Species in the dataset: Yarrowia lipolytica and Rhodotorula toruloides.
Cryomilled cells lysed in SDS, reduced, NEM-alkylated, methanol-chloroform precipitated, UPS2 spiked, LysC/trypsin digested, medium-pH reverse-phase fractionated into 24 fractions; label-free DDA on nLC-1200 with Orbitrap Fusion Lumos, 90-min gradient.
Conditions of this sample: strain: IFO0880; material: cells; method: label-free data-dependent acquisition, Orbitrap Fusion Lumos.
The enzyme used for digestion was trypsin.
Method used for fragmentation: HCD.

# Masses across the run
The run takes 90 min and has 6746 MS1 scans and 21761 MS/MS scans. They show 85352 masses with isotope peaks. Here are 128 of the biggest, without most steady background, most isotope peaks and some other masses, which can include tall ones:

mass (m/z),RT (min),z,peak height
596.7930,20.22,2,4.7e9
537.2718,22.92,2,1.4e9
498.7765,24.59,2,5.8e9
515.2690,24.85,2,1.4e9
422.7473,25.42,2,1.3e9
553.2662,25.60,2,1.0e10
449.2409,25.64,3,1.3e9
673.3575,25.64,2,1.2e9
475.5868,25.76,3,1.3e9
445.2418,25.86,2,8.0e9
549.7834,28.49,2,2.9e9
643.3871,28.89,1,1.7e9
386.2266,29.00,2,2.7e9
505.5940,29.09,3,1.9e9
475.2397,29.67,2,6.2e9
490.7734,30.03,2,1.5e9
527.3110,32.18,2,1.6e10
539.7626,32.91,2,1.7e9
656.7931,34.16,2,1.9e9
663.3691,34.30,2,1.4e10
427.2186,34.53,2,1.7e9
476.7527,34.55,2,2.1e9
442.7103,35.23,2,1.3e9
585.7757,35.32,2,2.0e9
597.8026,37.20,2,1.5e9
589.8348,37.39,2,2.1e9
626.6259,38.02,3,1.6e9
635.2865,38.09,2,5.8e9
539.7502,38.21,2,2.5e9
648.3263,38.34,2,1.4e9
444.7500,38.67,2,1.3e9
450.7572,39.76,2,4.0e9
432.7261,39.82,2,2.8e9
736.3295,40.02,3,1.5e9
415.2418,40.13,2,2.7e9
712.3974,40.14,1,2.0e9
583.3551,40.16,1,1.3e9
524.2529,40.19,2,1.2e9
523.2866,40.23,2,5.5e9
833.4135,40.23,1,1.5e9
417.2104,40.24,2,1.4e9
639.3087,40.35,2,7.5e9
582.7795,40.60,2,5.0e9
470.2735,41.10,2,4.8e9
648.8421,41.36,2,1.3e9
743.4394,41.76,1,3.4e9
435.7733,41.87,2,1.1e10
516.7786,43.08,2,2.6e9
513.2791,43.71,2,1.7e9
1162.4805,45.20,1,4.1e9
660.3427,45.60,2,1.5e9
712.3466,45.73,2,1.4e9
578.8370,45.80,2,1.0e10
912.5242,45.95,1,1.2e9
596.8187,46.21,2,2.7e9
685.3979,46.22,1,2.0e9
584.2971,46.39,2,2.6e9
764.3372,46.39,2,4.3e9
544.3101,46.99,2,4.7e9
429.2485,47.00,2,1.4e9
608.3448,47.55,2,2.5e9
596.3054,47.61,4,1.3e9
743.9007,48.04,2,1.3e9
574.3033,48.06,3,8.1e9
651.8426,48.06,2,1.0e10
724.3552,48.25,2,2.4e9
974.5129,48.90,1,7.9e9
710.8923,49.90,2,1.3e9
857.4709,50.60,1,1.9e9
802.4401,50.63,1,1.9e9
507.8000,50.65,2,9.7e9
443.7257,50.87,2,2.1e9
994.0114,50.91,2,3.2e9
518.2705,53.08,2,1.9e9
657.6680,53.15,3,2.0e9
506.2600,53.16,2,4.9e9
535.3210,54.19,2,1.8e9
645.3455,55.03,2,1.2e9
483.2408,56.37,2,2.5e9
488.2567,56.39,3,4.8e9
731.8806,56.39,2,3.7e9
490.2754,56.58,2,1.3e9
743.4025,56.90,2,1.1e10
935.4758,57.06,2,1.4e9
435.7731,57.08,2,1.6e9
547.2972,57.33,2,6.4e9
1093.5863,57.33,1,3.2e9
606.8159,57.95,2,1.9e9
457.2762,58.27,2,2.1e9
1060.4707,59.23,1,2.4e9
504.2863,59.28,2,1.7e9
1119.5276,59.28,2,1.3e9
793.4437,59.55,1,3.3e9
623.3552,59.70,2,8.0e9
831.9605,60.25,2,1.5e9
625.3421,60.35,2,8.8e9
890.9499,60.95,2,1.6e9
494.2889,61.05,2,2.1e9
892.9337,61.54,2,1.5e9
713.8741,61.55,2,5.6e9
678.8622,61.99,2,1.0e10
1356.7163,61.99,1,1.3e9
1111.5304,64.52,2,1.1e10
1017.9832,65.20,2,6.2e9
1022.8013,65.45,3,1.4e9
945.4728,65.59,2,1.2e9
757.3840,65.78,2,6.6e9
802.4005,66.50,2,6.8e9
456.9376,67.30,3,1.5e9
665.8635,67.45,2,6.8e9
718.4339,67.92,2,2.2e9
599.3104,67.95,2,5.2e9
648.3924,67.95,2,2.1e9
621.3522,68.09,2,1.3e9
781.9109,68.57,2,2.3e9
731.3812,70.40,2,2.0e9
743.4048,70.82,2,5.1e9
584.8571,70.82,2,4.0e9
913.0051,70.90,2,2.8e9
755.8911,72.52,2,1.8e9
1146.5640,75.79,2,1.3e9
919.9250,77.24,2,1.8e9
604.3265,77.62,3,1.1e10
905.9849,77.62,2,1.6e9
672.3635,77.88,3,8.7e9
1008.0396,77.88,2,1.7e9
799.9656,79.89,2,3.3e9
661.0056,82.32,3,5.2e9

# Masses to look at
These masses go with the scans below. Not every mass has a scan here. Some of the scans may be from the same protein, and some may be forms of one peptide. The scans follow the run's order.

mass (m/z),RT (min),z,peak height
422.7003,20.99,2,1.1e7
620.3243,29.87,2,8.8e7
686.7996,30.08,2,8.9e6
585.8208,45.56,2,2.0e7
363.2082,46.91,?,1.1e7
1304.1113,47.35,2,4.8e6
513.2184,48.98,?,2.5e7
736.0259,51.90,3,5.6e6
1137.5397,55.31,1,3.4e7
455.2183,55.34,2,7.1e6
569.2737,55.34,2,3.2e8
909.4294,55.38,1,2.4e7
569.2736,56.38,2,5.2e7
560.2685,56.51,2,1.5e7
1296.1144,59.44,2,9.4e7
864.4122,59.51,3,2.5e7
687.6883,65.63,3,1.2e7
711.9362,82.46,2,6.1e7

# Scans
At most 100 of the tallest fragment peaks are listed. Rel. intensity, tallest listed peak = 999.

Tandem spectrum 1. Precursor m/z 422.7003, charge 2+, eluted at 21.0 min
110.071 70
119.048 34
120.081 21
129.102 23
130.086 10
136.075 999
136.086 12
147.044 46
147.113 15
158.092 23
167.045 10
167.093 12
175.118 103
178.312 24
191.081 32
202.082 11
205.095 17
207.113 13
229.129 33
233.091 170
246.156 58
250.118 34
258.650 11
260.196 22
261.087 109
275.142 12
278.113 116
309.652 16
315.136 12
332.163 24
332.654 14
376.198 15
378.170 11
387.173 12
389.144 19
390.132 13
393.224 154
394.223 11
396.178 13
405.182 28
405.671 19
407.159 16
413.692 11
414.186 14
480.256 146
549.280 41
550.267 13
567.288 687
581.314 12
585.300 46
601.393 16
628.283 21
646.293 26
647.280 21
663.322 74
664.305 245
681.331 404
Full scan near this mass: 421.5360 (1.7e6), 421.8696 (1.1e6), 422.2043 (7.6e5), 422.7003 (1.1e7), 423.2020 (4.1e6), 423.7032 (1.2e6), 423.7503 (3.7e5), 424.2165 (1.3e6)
Sequence: YNSSFAR, 99%
Peaks accounted for:
y1 +R: 175.118
y2 +A: 246.156
y3 +F: 393.224
y4 +S: 480.256
y5 +S: 567.288
y6 +N: 681.331
b2 +YN: 278.113
y1-NH3: 158.092
y2-NH3: 229.129
y3-NH3: 376.198
y5-H2O: 549.280
y5-NH3: 550.267
y5-H2O(2+): 275.142
y6-H2O: 663.322
y6-NH3: 664.305
y6-H2O(2+): 332.163
y6-NH3(2+): 332.654
b2-NH3: 261.087
a2: 250.118
parent-H2O(2+): 413.692
parent-NH3(2+): 414.186
int. NS: 202.082
imm. F: 120.081
imm. Y: 136.075

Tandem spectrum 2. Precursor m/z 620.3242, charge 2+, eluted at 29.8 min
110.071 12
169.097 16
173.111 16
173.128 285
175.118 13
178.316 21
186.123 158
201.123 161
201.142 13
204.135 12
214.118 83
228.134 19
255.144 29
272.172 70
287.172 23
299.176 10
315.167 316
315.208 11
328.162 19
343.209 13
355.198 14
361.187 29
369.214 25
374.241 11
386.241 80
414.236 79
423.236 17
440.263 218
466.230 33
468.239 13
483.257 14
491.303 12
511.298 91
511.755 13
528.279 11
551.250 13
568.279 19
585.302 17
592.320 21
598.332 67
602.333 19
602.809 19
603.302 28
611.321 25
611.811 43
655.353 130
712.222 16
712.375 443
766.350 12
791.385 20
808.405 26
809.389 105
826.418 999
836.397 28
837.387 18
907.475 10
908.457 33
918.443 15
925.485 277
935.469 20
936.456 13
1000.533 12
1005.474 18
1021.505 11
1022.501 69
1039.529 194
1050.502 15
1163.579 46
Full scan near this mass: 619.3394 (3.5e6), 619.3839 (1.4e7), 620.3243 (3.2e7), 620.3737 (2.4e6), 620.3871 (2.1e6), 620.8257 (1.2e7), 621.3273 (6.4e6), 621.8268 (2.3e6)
Sequence: SLNVNGGSAPAPR, 99%
Peaks accounted for:
y1 +R: 175.118
y2 +P: 272.172
y3 +A: 343.209
y4 +P: 440.263
y5 +A: 511.298
y6 +S: 598.332
y7 +G: 655.353
y8 +G: 712.375
y9 +N: 826.418
y10 +V: 925.485
y11 +N: 1039.529
b2 +SL: 201.123
b3 +N: 315.167
b4 +V: 414.236
b5 +N: 528.279
b6 +G: 585.302
y2-NH3: 255.144
y4-NH3: 423.236
y9-H2O: 808.405
y9-NH3: 809.389
y10-H2O: 907.475
y10-NH3: 908.457
y11-NH3: 1022.501
y11-NH3(2+): 511.755
b6-NH3: 568.279
a2: 173.128
a3: 287.172
a4: 386.241
parent-H2O(2+): 611.321
parent-NH3(2+): 611.811
int. AP: 169.097
int. NV-CO: 186.123
int. NV: 214.118
int. LN: 228.134
int. NVN: 328.162

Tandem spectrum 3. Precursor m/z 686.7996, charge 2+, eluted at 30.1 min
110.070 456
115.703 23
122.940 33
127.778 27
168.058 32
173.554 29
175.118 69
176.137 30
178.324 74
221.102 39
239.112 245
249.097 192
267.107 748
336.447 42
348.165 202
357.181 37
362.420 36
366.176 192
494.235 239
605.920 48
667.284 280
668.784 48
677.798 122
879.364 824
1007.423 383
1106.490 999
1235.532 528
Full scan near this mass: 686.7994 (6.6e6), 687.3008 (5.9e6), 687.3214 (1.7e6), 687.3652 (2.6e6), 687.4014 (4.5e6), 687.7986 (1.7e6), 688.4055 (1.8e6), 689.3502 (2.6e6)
Sequence: HEVQPDTYC(nem)R, 99%
Peaks accounted for:
y1 +R: 175.118
y4 +TYC(nem): 667.284
y6 +PD: 879.364
y7 +Q: 1007.423
y8 +V: 1106.490
y9 +E: 1235.532
b2 +HE: 267.107
b3 +V: 366.176
b4 +Q: 494.235
b2-H2O: 249.097
b3-H2O: 348.165
a2: 239.112
parent-H2O(2+): 677.798
imm. H: 110.070

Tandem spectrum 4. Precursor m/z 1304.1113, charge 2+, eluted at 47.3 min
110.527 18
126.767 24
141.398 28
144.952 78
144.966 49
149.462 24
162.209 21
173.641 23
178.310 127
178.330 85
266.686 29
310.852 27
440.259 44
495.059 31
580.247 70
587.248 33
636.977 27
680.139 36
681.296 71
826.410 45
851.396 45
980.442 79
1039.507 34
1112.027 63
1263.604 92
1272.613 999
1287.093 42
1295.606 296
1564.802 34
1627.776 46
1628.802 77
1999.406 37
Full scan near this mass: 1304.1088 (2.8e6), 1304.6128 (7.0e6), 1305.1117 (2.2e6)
Sequence: (ac)-TQNGHTGLEGPM(ox)SSLNVNGGSAPAPR, 60% / none of these, 40%
Peaks accounted for:
y4: 440.259
y9: 826.410
y17: 1627.776
b5: 580.247
b6 +T: 681.296
b8 +GL: 851.396
b9 +E: 980.442
parent-NH3(2+): 1295.606

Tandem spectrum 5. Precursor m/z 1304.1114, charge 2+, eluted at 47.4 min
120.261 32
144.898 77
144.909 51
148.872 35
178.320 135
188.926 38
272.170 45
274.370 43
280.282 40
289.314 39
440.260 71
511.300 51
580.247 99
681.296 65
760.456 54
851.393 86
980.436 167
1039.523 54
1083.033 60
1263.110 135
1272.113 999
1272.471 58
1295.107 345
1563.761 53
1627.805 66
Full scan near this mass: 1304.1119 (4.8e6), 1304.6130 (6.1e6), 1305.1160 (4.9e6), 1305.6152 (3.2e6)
Relative to scan 2, the neutral mass is about 1367.57 Da heavier. Shared peaks include scan 2's y2, y4, y5 and y11.
Sequence: (ac)-TQNGHTGLEGPM(ox)SSLNVNGGSAPAPR, 90%
Peaks accounted for:
y2 +PR: 272.170
y4 +PA: 440.260
y5 +A: 511.300
y11: 1039.523
y17: 1627.805
y22(2+): 1083.033
b5: 580.247
b6 +T: 681.296
b8 +GL: 851.393
b9 +E: 980.436
parent-CH4SO(2+): 1272.113
parent-H2O(2+): 1295.107

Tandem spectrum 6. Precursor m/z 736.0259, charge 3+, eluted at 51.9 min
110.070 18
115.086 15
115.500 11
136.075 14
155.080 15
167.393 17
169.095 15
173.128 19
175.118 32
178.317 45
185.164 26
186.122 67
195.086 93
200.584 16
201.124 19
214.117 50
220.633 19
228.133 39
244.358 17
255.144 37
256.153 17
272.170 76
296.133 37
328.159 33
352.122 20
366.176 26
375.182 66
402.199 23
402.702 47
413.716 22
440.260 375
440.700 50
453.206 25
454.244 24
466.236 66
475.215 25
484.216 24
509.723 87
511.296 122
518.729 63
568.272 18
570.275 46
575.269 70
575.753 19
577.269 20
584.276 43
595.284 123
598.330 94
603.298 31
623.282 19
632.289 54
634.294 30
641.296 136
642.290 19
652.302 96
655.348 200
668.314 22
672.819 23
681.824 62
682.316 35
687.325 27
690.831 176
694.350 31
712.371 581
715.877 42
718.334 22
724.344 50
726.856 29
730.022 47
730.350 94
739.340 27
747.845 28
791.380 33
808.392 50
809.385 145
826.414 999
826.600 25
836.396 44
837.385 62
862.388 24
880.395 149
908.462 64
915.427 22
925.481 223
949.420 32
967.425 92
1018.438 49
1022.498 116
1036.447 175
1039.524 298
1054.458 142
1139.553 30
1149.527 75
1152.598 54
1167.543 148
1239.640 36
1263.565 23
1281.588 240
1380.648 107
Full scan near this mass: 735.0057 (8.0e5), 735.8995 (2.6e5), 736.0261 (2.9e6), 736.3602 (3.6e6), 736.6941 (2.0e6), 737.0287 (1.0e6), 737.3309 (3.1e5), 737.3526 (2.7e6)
Relative to scan 2, this peptide measures about 966.42 Da heavier. The peaks in common include that scan's y4, y5, y6, y7, y8, y9, y10 and y11. Shifted by that mass: that scan's b2 to 1167.543 (b12 here), b3 to 1281.588 (b13 here), b4 to 1380.648 (b14 here).
Sequence: GHTGLEGPMSSLNVNGGSAPAPR, 99%
Peaks accounted for:
y1 +R: 175.118
y2 +P: 272.170
y4 +PA: 440.260
y4(2+): 220.633
y5 +A: 511.296
y5(2+): 256.153
y6 +S: 598.330
y7 +G: 655.348
y8 +G: 712.371
y9 +N: 826.414
y9(2+): 413.716
y10 +V: 925.481
y11 +N: 1039.524
y12 +L: 1152.598
y13 +S: 1239.640
b2 +GH: 195.086
b3 +T: 296.133
b5 +GL: 466.236
b6 +E: 595.284
b7 +G: 652.302
b8(2+) +P: 375.182
b9 +M: 880.395
b9(2+): 440.700
b10 +S: 967.425
b10(2+): 484.216
b11 +S: 1054.458
b12 +L: 1167.543
b12(2+): 584.276
b13 +N: 1281.588
b13(2+): 641.296
b14 +V: 1380.648
b14(2+): 690.831
b15(2+) +N: 747.845
y2-NH3: 255.144
y8-H2O: 694.350
y9-H2O: 808.392
y9-NH3: 809.385
y10-NH3: 908.462
y10-H2O(2+): 454.244
y11-NH3: 1022.498
b6-H2O: 577.269
b7-H2O: 634.294
b8-H2O(2+): 366.176
b9-H2O: 862.388
b10-H2O: 949.420
b10-H2O(2+): 475.215
b11-H2O: 1036.447
b11-H2O(2+): 518.729
b12-H2O: 1149.527
b12-H2O(2+): 575.269
b13-H2O: 1263.565
b13-H2O(2+): 632.289
b14-H2O(2+): 681.824
b14-NH3(2+): 682.316
b15-NH3(2+): 739.340
a12: 1139.553
parent-H2O(3+): 730.022
parent-NH3(3+): 730.350
int. GP: 155.080
int. AP: 169.095
int. SL-CO: 173.128
int. NV-CO: 186.122
int. SL: 201.124
int. NV: 214.117
int. LN: 228.133
int. NVN: 328.159
int. SSLN: 402.199
imm. H: 110.070

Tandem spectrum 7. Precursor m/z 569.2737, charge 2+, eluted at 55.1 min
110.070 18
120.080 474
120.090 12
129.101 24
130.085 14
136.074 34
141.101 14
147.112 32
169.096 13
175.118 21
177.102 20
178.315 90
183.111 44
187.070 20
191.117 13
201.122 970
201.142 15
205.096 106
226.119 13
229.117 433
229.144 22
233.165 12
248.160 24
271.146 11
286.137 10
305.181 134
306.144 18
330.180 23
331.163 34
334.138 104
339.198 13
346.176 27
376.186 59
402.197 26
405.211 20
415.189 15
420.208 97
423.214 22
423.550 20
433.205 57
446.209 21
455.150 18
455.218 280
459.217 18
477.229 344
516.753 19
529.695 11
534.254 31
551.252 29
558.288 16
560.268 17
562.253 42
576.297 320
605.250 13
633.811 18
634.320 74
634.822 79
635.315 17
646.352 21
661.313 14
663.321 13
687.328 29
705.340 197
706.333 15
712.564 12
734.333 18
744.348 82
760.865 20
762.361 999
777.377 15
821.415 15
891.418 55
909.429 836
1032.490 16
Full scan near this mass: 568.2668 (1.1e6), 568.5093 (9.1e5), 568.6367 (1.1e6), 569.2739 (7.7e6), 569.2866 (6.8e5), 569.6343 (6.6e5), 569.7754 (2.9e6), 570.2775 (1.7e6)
Sequence: DLFGEVGDGTK, 99%
Peaks accounted for:
y1 +K: 147.112
y2 +T: 248.160
y3 +G: 305.181
y4 +D: 420.208
y5 +G: 477.229
y6 +V: 576.297
y7 +E: 705.340
y8 +G: 762.361
y9 +F: 909.429
y9(2+): 455.218
b2 +DL: 229.117
b3 +F: 376.186
b4 +G: 433.205
b5 +E: 562.253
b6 +V: 661.313
y1-H2O: 129.101
y1-NH3: 130.085
y4-H2O: 402.197
y5-H2O: 459.217
y6-H2O: 558.288
y7-H2O: 687.328
y8-H2O: 744.348
y9-H2O: 891.418
y9-H2O(2+): 446.209
a2: 201.122
a4: 405.211
a5: 534.254
parent-H2O(2+): 560.268
int. FG-CO: 177.102
int. GE: 187.070
int. FG: 205.096
int. GEV: 286.137
int. FGE: 334.138
imm. F: 120.080

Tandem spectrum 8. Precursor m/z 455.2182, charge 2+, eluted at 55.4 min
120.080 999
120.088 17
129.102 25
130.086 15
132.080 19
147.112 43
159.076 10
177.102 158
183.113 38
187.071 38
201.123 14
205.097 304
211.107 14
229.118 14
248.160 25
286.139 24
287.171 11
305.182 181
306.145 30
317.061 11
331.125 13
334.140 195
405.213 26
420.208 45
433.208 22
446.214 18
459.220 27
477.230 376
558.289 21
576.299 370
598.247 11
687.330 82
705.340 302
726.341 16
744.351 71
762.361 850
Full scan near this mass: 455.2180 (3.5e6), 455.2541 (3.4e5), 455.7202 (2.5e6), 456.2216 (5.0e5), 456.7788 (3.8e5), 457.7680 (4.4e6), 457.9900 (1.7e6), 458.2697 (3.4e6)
Relative to scan 7, this peptide measures about 228.11 Da lighter. The two peak together, so the shorter may have broken off the longer in the ion source. Recurring here: scan 7's y1, y2, y3, y4, y5, y6, y7 and y8. Moved by the same mass: that scan's b4 to 205.097 (b2 here), b5 to 334.140 (b3 here), b6 to 433.208 (b4 here).
Sequence: FGEVGDGTK, 99%
Peaks accounted for:
y1 +K: 147.112
y2 +T: 248.160
y3 +G: 305.182
y4 +D: 420.208
y5 +G: 477.230
y6 +V: 576.299
y7 +E: 705.340
y8 +G: 762.361
b2 +FG: 205.097
b3 +E: 334.140
b4 +V: 433.208
y1-H2O: 129.102
y1-NH3: 130.086
y3-H2O: 287.171
y5-H2O: 459.220
y6-H2O: 558.289
y7-H2O: 687.330
y8-H2O: 744.351
a2: 177.102
a3: 306.145
a4: 405.213
parent-H2O(2+): 446.214
int. GT: 159.076
int. GE: 187.071
int. EV-CO: 201.123
int. EV-H2O: 211.107
int. EV: 229.118
int. GEV: 286.139
int. GDGT: 331.125
imm. F: 120.080

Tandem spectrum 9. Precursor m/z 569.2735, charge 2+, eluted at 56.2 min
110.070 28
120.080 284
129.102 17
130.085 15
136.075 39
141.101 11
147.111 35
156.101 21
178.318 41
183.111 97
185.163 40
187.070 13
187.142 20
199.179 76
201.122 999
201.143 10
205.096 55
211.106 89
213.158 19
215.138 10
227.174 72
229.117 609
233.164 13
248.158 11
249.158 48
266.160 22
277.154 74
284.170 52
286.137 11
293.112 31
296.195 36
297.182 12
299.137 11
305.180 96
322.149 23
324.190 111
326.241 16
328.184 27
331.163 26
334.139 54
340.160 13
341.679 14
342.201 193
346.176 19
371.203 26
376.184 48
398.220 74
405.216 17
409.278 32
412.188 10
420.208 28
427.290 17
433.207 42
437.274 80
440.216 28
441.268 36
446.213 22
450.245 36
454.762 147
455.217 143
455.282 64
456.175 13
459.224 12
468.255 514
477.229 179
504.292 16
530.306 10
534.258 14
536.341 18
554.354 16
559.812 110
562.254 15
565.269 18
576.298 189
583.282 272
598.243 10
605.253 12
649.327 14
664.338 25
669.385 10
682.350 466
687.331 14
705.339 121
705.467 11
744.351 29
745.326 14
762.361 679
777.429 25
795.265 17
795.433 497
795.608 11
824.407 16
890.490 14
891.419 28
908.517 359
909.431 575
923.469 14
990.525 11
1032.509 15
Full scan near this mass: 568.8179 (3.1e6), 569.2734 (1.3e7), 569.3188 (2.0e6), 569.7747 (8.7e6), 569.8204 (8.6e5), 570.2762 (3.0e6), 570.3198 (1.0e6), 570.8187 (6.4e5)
The same precursor as scan 7. Shared peaks include that scan's y3, y4, y5, y6, y7, y8, y9 and y9(2+).
Sequence: DLFGEVGDGTK, 99%
Peaks accounted for:
y1 +K: 147.111
y2 +T: 248.158
y3 +G: 305.180
y4 +D: 420.208
y5 +G: 477.229
y6 +V: 576.298
y7 +E: 705.339
y8 +G: 762.361
y9 +F: 909.431
y9(2+): 455.217
b2 +DL: 229.117
b3 +F: 376.184
b4 +G: 433.207
b5 +E: 562.254
y1-H2O: 129.102
y1-NH3: 130.085
y5-H2O: 459.224
y7-H2O: 687.331
y8-H2O: 744.351
y8-NH3: 745.326
y9-H2O: 891.419
y9-H2O(2+): 446.213
b2-H2O: 211.106
a2: 201.122
a5: 534.258
int. GE: 187.070
int. FG: 205.096
int. GEV: 286.137
int. FGE: 334.139
imm. F: 120.080

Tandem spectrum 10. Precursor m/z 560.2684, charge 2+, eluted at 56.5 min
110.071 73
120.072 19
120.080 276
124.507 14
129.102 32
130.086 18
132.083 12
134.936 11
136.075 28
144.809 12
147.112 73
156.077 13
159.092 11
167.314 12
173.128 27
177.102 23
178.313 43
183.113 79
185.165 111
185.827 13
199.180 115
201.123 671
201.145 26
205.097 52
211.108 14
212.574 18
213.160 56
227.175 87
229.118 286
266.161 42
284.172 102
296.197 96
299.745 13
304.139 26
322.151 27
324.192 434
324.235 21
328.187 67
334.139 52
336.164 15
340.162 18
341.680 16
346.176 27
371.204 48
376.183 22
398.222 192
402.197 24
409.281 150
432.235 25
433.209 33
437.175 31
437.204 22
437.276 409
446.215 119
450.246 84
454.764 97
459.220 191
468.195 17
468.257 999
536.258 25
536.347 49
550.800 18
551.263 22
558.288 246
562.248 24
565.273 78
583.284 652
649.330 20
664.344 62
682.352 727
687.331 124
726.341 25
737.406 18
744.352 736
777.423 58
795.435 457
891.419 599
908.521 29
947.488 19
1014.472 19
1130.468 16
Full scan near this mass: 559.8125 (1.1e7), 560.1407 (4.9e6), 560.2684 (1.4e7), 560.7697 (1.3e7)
Sequence: DLFGEVGDGT(-h2o)K, 50% / DLFGEVGD(-h2o)GTK, 40%
Peaks accounted for (top candidate):
y1 +K: 147.112
y4 +DGT(-h2o): 402.197
y5 +G: 459.220
y6 +V: 558.288
y7 +E: 687.331
y8 +G: 744.352
y9 +F: 891.419
y9(2+): 446.215
b2 +DL: 229.118
b3 +F: 376.183
b4 +G: 433.209
b5 +E: 562.248
y1-H2O: 129.102
y1-NH3: 130.086
y8-H2O: 726.341
y9-H2O(2+): 437.204
b2-H2O: 211.108
a2: 201.123
parent-H2O(2+): 551.263
int. FGE: 334.139
imm. F: 120.080

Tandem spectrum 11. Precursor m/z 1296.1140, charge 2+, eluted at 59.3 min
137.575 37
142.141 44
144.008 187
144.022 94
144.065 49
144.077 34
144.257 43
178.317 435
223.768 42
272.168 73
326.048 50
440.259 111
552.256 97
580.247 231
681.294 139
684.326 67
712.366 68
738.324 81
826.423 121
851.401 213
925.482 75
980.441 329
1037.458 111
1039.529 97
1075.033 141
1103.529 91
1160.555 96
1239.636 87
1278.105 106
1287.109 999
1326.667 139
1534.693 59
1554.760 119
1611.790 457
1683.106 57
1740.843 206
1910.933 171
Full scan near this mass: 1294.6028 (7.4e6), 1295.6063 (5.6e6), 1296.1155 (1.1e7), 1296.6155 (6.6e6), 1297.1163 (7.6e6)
Relative to scan 5, this peptide measures about 15.99 Da lighter. Shared peaks include that scan's b5, b6, b8, b9, y2, y4 and y11. Moved by the same mass, divided by the ion's charge: that scan's y17 to 1611.790, y22(2+) to 1075.033.
Sequence: (ac)-TQNGHTGLEGPMSSLNVNGGSAPAPR, 99%
Peaks accounted for:
y2 +PR: 272.168
y4 +PA: 440.259
y8: 712.366
y9 +N: 826.423
y10 +V: 925.482
y11 +N: 1039.529
y13 +SL: 1239.636
y14 +S: 1326.667
y16 +PM: 1554.760
y17 +G: 1611.790
y18 +E: 1740.843
y20 +GL: 1910.933
y22(2+) +HT: 1075.033
y23(2+) +G: 1103.529
b1 +(ac)-T: 144.065
b5: 580.247
b6 +T: 681.294
b7 +G: 738.324
b8 +L: 851.401
b9 +E: 980.441
b10 +G: 1037.458
b24(2+): 1160.555
b15-H2O: 1534.693
parent-H2O(2+): 1287.109

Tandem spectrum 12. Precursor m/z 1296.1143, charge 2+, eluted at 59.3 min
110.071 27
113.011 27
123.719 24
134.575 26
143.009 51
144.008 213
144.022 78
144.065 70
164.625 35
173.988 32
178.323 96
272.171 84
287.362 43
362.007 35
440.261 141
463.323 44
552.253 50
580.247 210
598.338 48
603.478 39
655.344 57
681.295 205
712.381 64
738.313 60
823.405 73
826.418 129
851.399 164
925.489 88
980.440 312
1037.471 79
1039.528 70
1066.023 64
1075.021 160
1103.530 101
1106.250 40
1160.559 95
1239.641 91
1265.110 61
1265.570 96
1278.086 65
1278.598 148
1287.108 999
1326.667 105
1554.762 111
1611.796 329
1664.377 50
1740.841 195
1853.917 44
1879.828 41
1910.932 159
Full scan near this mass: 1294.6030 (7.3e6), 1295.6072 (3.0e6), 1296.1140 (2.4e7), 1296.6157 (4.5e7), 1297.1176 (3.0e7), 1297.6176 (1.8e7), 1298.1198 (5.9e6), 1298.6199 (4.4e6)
Same precursor as scan 11 and at about the same time. The peaks in common include that scan's y13, y14, y16, y17, y18, y20, y22(2+) and y23(2+).
Sequence: (ac)-TQNGHTGLEGPMSSLNVNGGSAPAPR, 99%
Peaks accounted for:
y2 +PR: 272.171
y4 +PA: 440.261
y6 +SA: 598.338
y7 +G: 655.344
y8 +G: 712.381
y9 +N: 826.418
y10 +V: 925.489
y11 +N: 1039.528
y13 +SL: 1239.641
y14 +S: 1326.667
y16 +PM: 1554.762
y17 +G: 1611.796
y18 +E: 1740.841
y19 +L: 1853.917
y20 +G: 1910.932
y22(2+) +HT: 1075.021
y23(2+) +G: 1103.530
y24(2+) +N: 1160.559
b1 +(ac)-T: 144.065
b5: 580.247
b6 +T: 681.295
b7 +G: 738.313
b8 +L: 851.399
b9 +E: 980.440
b10 +G: 1037.471
b12 +PM: 1265.570
b18: 1879.828
y22-H2O(2+): 1066.023
a5: 552.253
a8: 823.405
parent-H2O(2+): 1287.108
imm. H: 110.071

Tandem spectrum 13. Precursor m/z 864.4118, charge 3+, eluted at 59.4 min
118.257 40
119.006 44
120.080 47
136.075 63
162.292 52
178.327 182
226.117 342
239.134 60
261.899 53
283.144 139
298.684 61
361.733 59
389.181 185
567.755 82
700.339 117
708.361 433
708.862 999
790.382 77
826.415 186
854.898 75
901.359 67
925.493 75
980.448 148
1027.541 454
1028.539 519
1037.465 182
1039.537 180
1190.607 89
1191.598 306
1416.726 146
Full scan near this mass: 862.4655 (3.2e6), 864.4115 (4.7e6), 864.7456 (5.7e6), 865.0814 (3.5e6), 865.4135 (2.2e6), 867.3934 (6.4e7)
The same neutral mass as scan 11, at another charge and at about the same time. The peaks in common include scan 11's b9, b10, y9, y10 and y11.
Sequence: (ac)-TQNGHTGLEGPMSSLNVNGGSAPAPR, 60% / none of these, 40%
Peaks accounted for:
y9: 826.415
y10 +V: 925.493
y11 +N: 1039.537
b9: 980.448
b10 +G: 1037.465
b11(2+) +P: 567.755

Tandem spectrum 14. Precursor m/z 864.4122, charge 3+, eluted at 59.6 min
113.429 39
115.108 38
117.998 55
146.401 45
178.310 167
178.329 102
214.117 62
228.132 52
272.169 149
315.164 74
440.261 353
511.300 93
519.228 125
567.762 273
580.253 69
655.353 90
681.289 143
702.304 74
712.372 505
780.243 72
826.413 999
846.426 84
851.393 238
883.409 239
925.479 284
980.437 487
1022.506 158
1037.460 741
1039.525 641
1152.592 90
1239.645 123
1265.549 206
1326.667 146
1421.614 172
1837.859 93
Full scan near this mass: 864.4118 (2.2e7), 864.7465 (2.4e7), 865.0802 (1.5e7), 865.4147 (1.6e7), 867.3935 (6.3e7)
Same neutral mass as scan 12, at another charge and at about the same time. Recurring here: that scan's y4, y7, y8, y9, y10, y11, y13 and y14.
Sequence: (ac)-TQNGHTGLEGPMSSLNVNGGSAPAPR, 99%
Peaks accounted for:
y2 +PR: 272.169
y4 +PA: 440.261
y5 +A: 511.300
y7 +GS: 655.353
y8 +G: 712.372
y9 +N: 826.413
y10 +V: 925.479
y11 +N: 1039.525
y12 +L: 1152.592
y13 +S: 1239.645
y14 +S: 1326.667
b5: 580.253
b6 +T: 681.289
b8 +GL: 851.393
b9 +E: 980.437
b10 +G: 1037.460
b10(2+): 519.228
b11(2+) +P: 567.762
b12 +M: 1265.549
b17(2+): 883.409
y11-NH3: 1022.506
b14-H2O: 1421.614
int. NV: 214.117
int. LN: 228.132
int. SLN: 315.164

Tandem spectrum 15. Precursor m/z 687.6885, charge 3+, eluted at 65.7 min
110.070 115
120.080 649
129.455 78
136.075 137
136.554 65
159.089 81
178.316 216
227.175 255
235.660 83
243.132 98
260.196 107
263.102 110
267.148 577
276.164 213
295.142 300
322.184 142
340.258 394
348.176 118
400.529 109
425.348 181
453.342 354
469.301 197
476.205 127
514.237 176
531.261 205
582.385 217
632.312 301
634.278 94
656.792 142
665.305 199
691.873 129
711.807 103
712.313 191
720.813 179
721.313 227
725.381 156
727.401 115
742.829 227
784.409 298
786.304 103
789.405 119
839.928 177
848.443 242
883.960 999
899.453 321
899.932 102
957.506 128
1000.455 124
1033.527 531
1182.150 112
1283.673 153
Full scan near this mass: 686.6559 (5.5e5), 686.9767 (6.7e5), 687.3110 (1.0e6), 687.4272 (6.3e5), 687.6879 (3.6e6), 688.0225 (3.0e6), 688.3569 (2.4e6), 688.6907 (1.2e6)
Sequence: FFAQNAVLHPTAPLYDTR, 99%
Peaks accounted for:
y2 +TR: 276.164
y9: 1033.527
y11 +LH: 1283.673
y12(2+) +V: 691.873
y13(2+) +A: 727.401
y14(2+) +N: 784.409
y15(2+) +Q: 848.443
y16(2+) +A: 883.960
y17(2+) +F: 957.506
b2 +FF: 295.142
y15-NH3(2+): 839.928
b3-H2O: 348.176
a2: 267.148
imm. H: 110.070
imm. F: 120.080
imm. Y: 136.075

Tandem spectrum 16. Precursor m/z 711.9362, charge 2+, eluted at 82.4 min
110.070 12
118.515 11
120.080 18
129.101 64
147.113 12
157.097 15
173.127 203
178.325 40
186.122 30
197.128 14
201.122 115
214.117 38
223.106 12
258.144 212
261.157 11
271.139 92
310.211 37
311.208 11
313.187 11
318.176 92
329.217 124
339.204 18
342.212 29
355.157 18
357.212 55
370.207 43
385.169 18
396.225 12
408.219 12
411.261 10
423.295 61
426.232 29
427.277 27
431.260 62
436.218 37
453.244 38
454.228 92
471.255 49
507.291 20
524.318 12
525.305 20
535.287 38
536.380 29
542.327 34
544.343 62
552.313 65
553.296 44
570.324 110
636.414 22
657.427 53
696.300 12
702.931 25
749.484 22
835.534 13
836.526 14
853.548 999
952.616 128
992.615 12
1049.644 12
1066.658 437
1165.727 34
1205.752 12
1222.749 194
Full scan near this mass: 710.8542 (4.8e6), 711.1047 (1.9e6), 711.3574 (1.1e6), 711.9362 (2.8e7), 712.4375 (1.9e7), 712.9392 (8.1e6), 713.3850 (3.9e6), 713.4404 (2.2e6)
Sequence: SLGVNVPVILIGNK, 99%
Peaks accounted for:
y1 +K: 147.113
y2 +N: 261.157
y3 +G: 318.176
y4 +I: 431.260
y5 +L: 544.343
y6 +I: 657.427
y8 +PV: 853.548
y8(2+): 427.277
y9 +V: 952.616
y10 +N: 1066.658
y11 +V: 1165.727
y12 +G: 1222.749
b2 +SL: 201.122
b3 +G: 258.144
b4 +V: 357.212
b5 +N: 471.255
b6 +V: 570.324
b10: 992.615
y1-H2O: 129.101
y8-NH3: 836.526
b4-H2O: 339.204
b5-H2O: 453.244
b5-NH3: 454.228
b6-H2O: 552.313
b6-NH3: 553.296
a2: 173.127
a4: 329.217
a6: 542.327
parent-H2O(2+): 702.931
int. GV: 157.097
int. VN-CO: 186.122
int. VP: 197.128
int. VN: 214.117
int. GVN: 271.139
int. PVI: 310.211
int. VNV: 313.187
int. GVNV: 370.207
int. PVIL: 423.295
int. PVILI: 536.380

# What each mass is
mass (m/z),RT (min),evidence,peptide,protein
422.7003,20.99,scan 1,YNSSFAR,Mitochondrial Rho GTPase 1 (A0A511KNR1)
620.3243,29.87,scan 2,SLNVNGGSAPAPR,RNA helicase (A0A0K3CDW2)
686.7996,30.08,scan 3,HEVQPDTYC(nem)R,Mitochondrial Rho GTPase 1 (A0A511KNR1)
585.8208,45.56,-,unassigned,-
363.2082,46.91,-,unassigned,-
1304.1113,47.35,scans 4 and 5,(ac)-TQNGHTGLEGPM(ox)SSLNVNGGSAPAPR,RNA helicase (A0A0K3CDW2)
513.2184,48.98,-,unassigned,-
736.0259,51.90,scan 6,GHTGLEGPMSSLNVNGGSAPAPR,RNA helicase (A0A0K3CDW2)
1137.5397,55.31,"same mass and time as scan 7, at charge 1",DLFGEVGDGTK,RNA helicase (A0A0K3CDW2)
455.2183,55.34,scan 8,FGEVGDGTK,RNA helicase (A0A0K3CDW2)
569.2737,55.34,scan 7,DLFGEVGDGTK,RNA helicase (A0A0K3CDW2)
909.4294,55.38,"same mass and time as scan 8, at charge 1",FGEVGDGTK,RNA helicase (A0A0K3CDW2)
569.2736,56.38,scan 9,DLFGEVGDGTK,RNA helicase (A0A0K3CDW2)
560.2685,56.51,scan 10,DLFGEVGDGT(-h2o)K (site uncertain),RNA helicase (A0A0K3CDW2)
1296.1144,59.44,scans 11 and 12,(ac)-TQNGHTGLEGPMSSLNVNGGSAPAPR,RNA helicase (A0A0K3CDW2)
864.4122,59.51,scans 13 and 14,(ac)-TQNGHTGLEGPMSSLNVNGGSAPAPR,RNA helicase (A0A0K3CDW2)
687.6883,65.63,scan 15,FFAQNAVLHPTAPLYDTR,Mitochondrial Rho GTPase 1 (A0A511KNR1)
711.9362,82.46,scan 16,SLGVNVPVILIGNK,Mitochondrial Rho GTPase 1 (A0A511KNR1)

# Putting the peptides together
- Scans 1, 3, 15 and 16: 4 peptides of Mitochondrial Rho GTPase 1 (Rt10032_c13g5181, A0A511KNR1). These scans cover residues 104-117, 168-185, 644-653 and 1149-1155 of its 1266 residues.
- Scans 2, 5, 6, 7, 8, 9, 10, 11, 12 and 14: 5 peptides of RNA helicase (FGENESH: predicted gene_2.381, A0A0K3CDW2). These scans cover residues 2-27 and 138-148 of its 659 residues. Scans 4 and 13 may belong here too.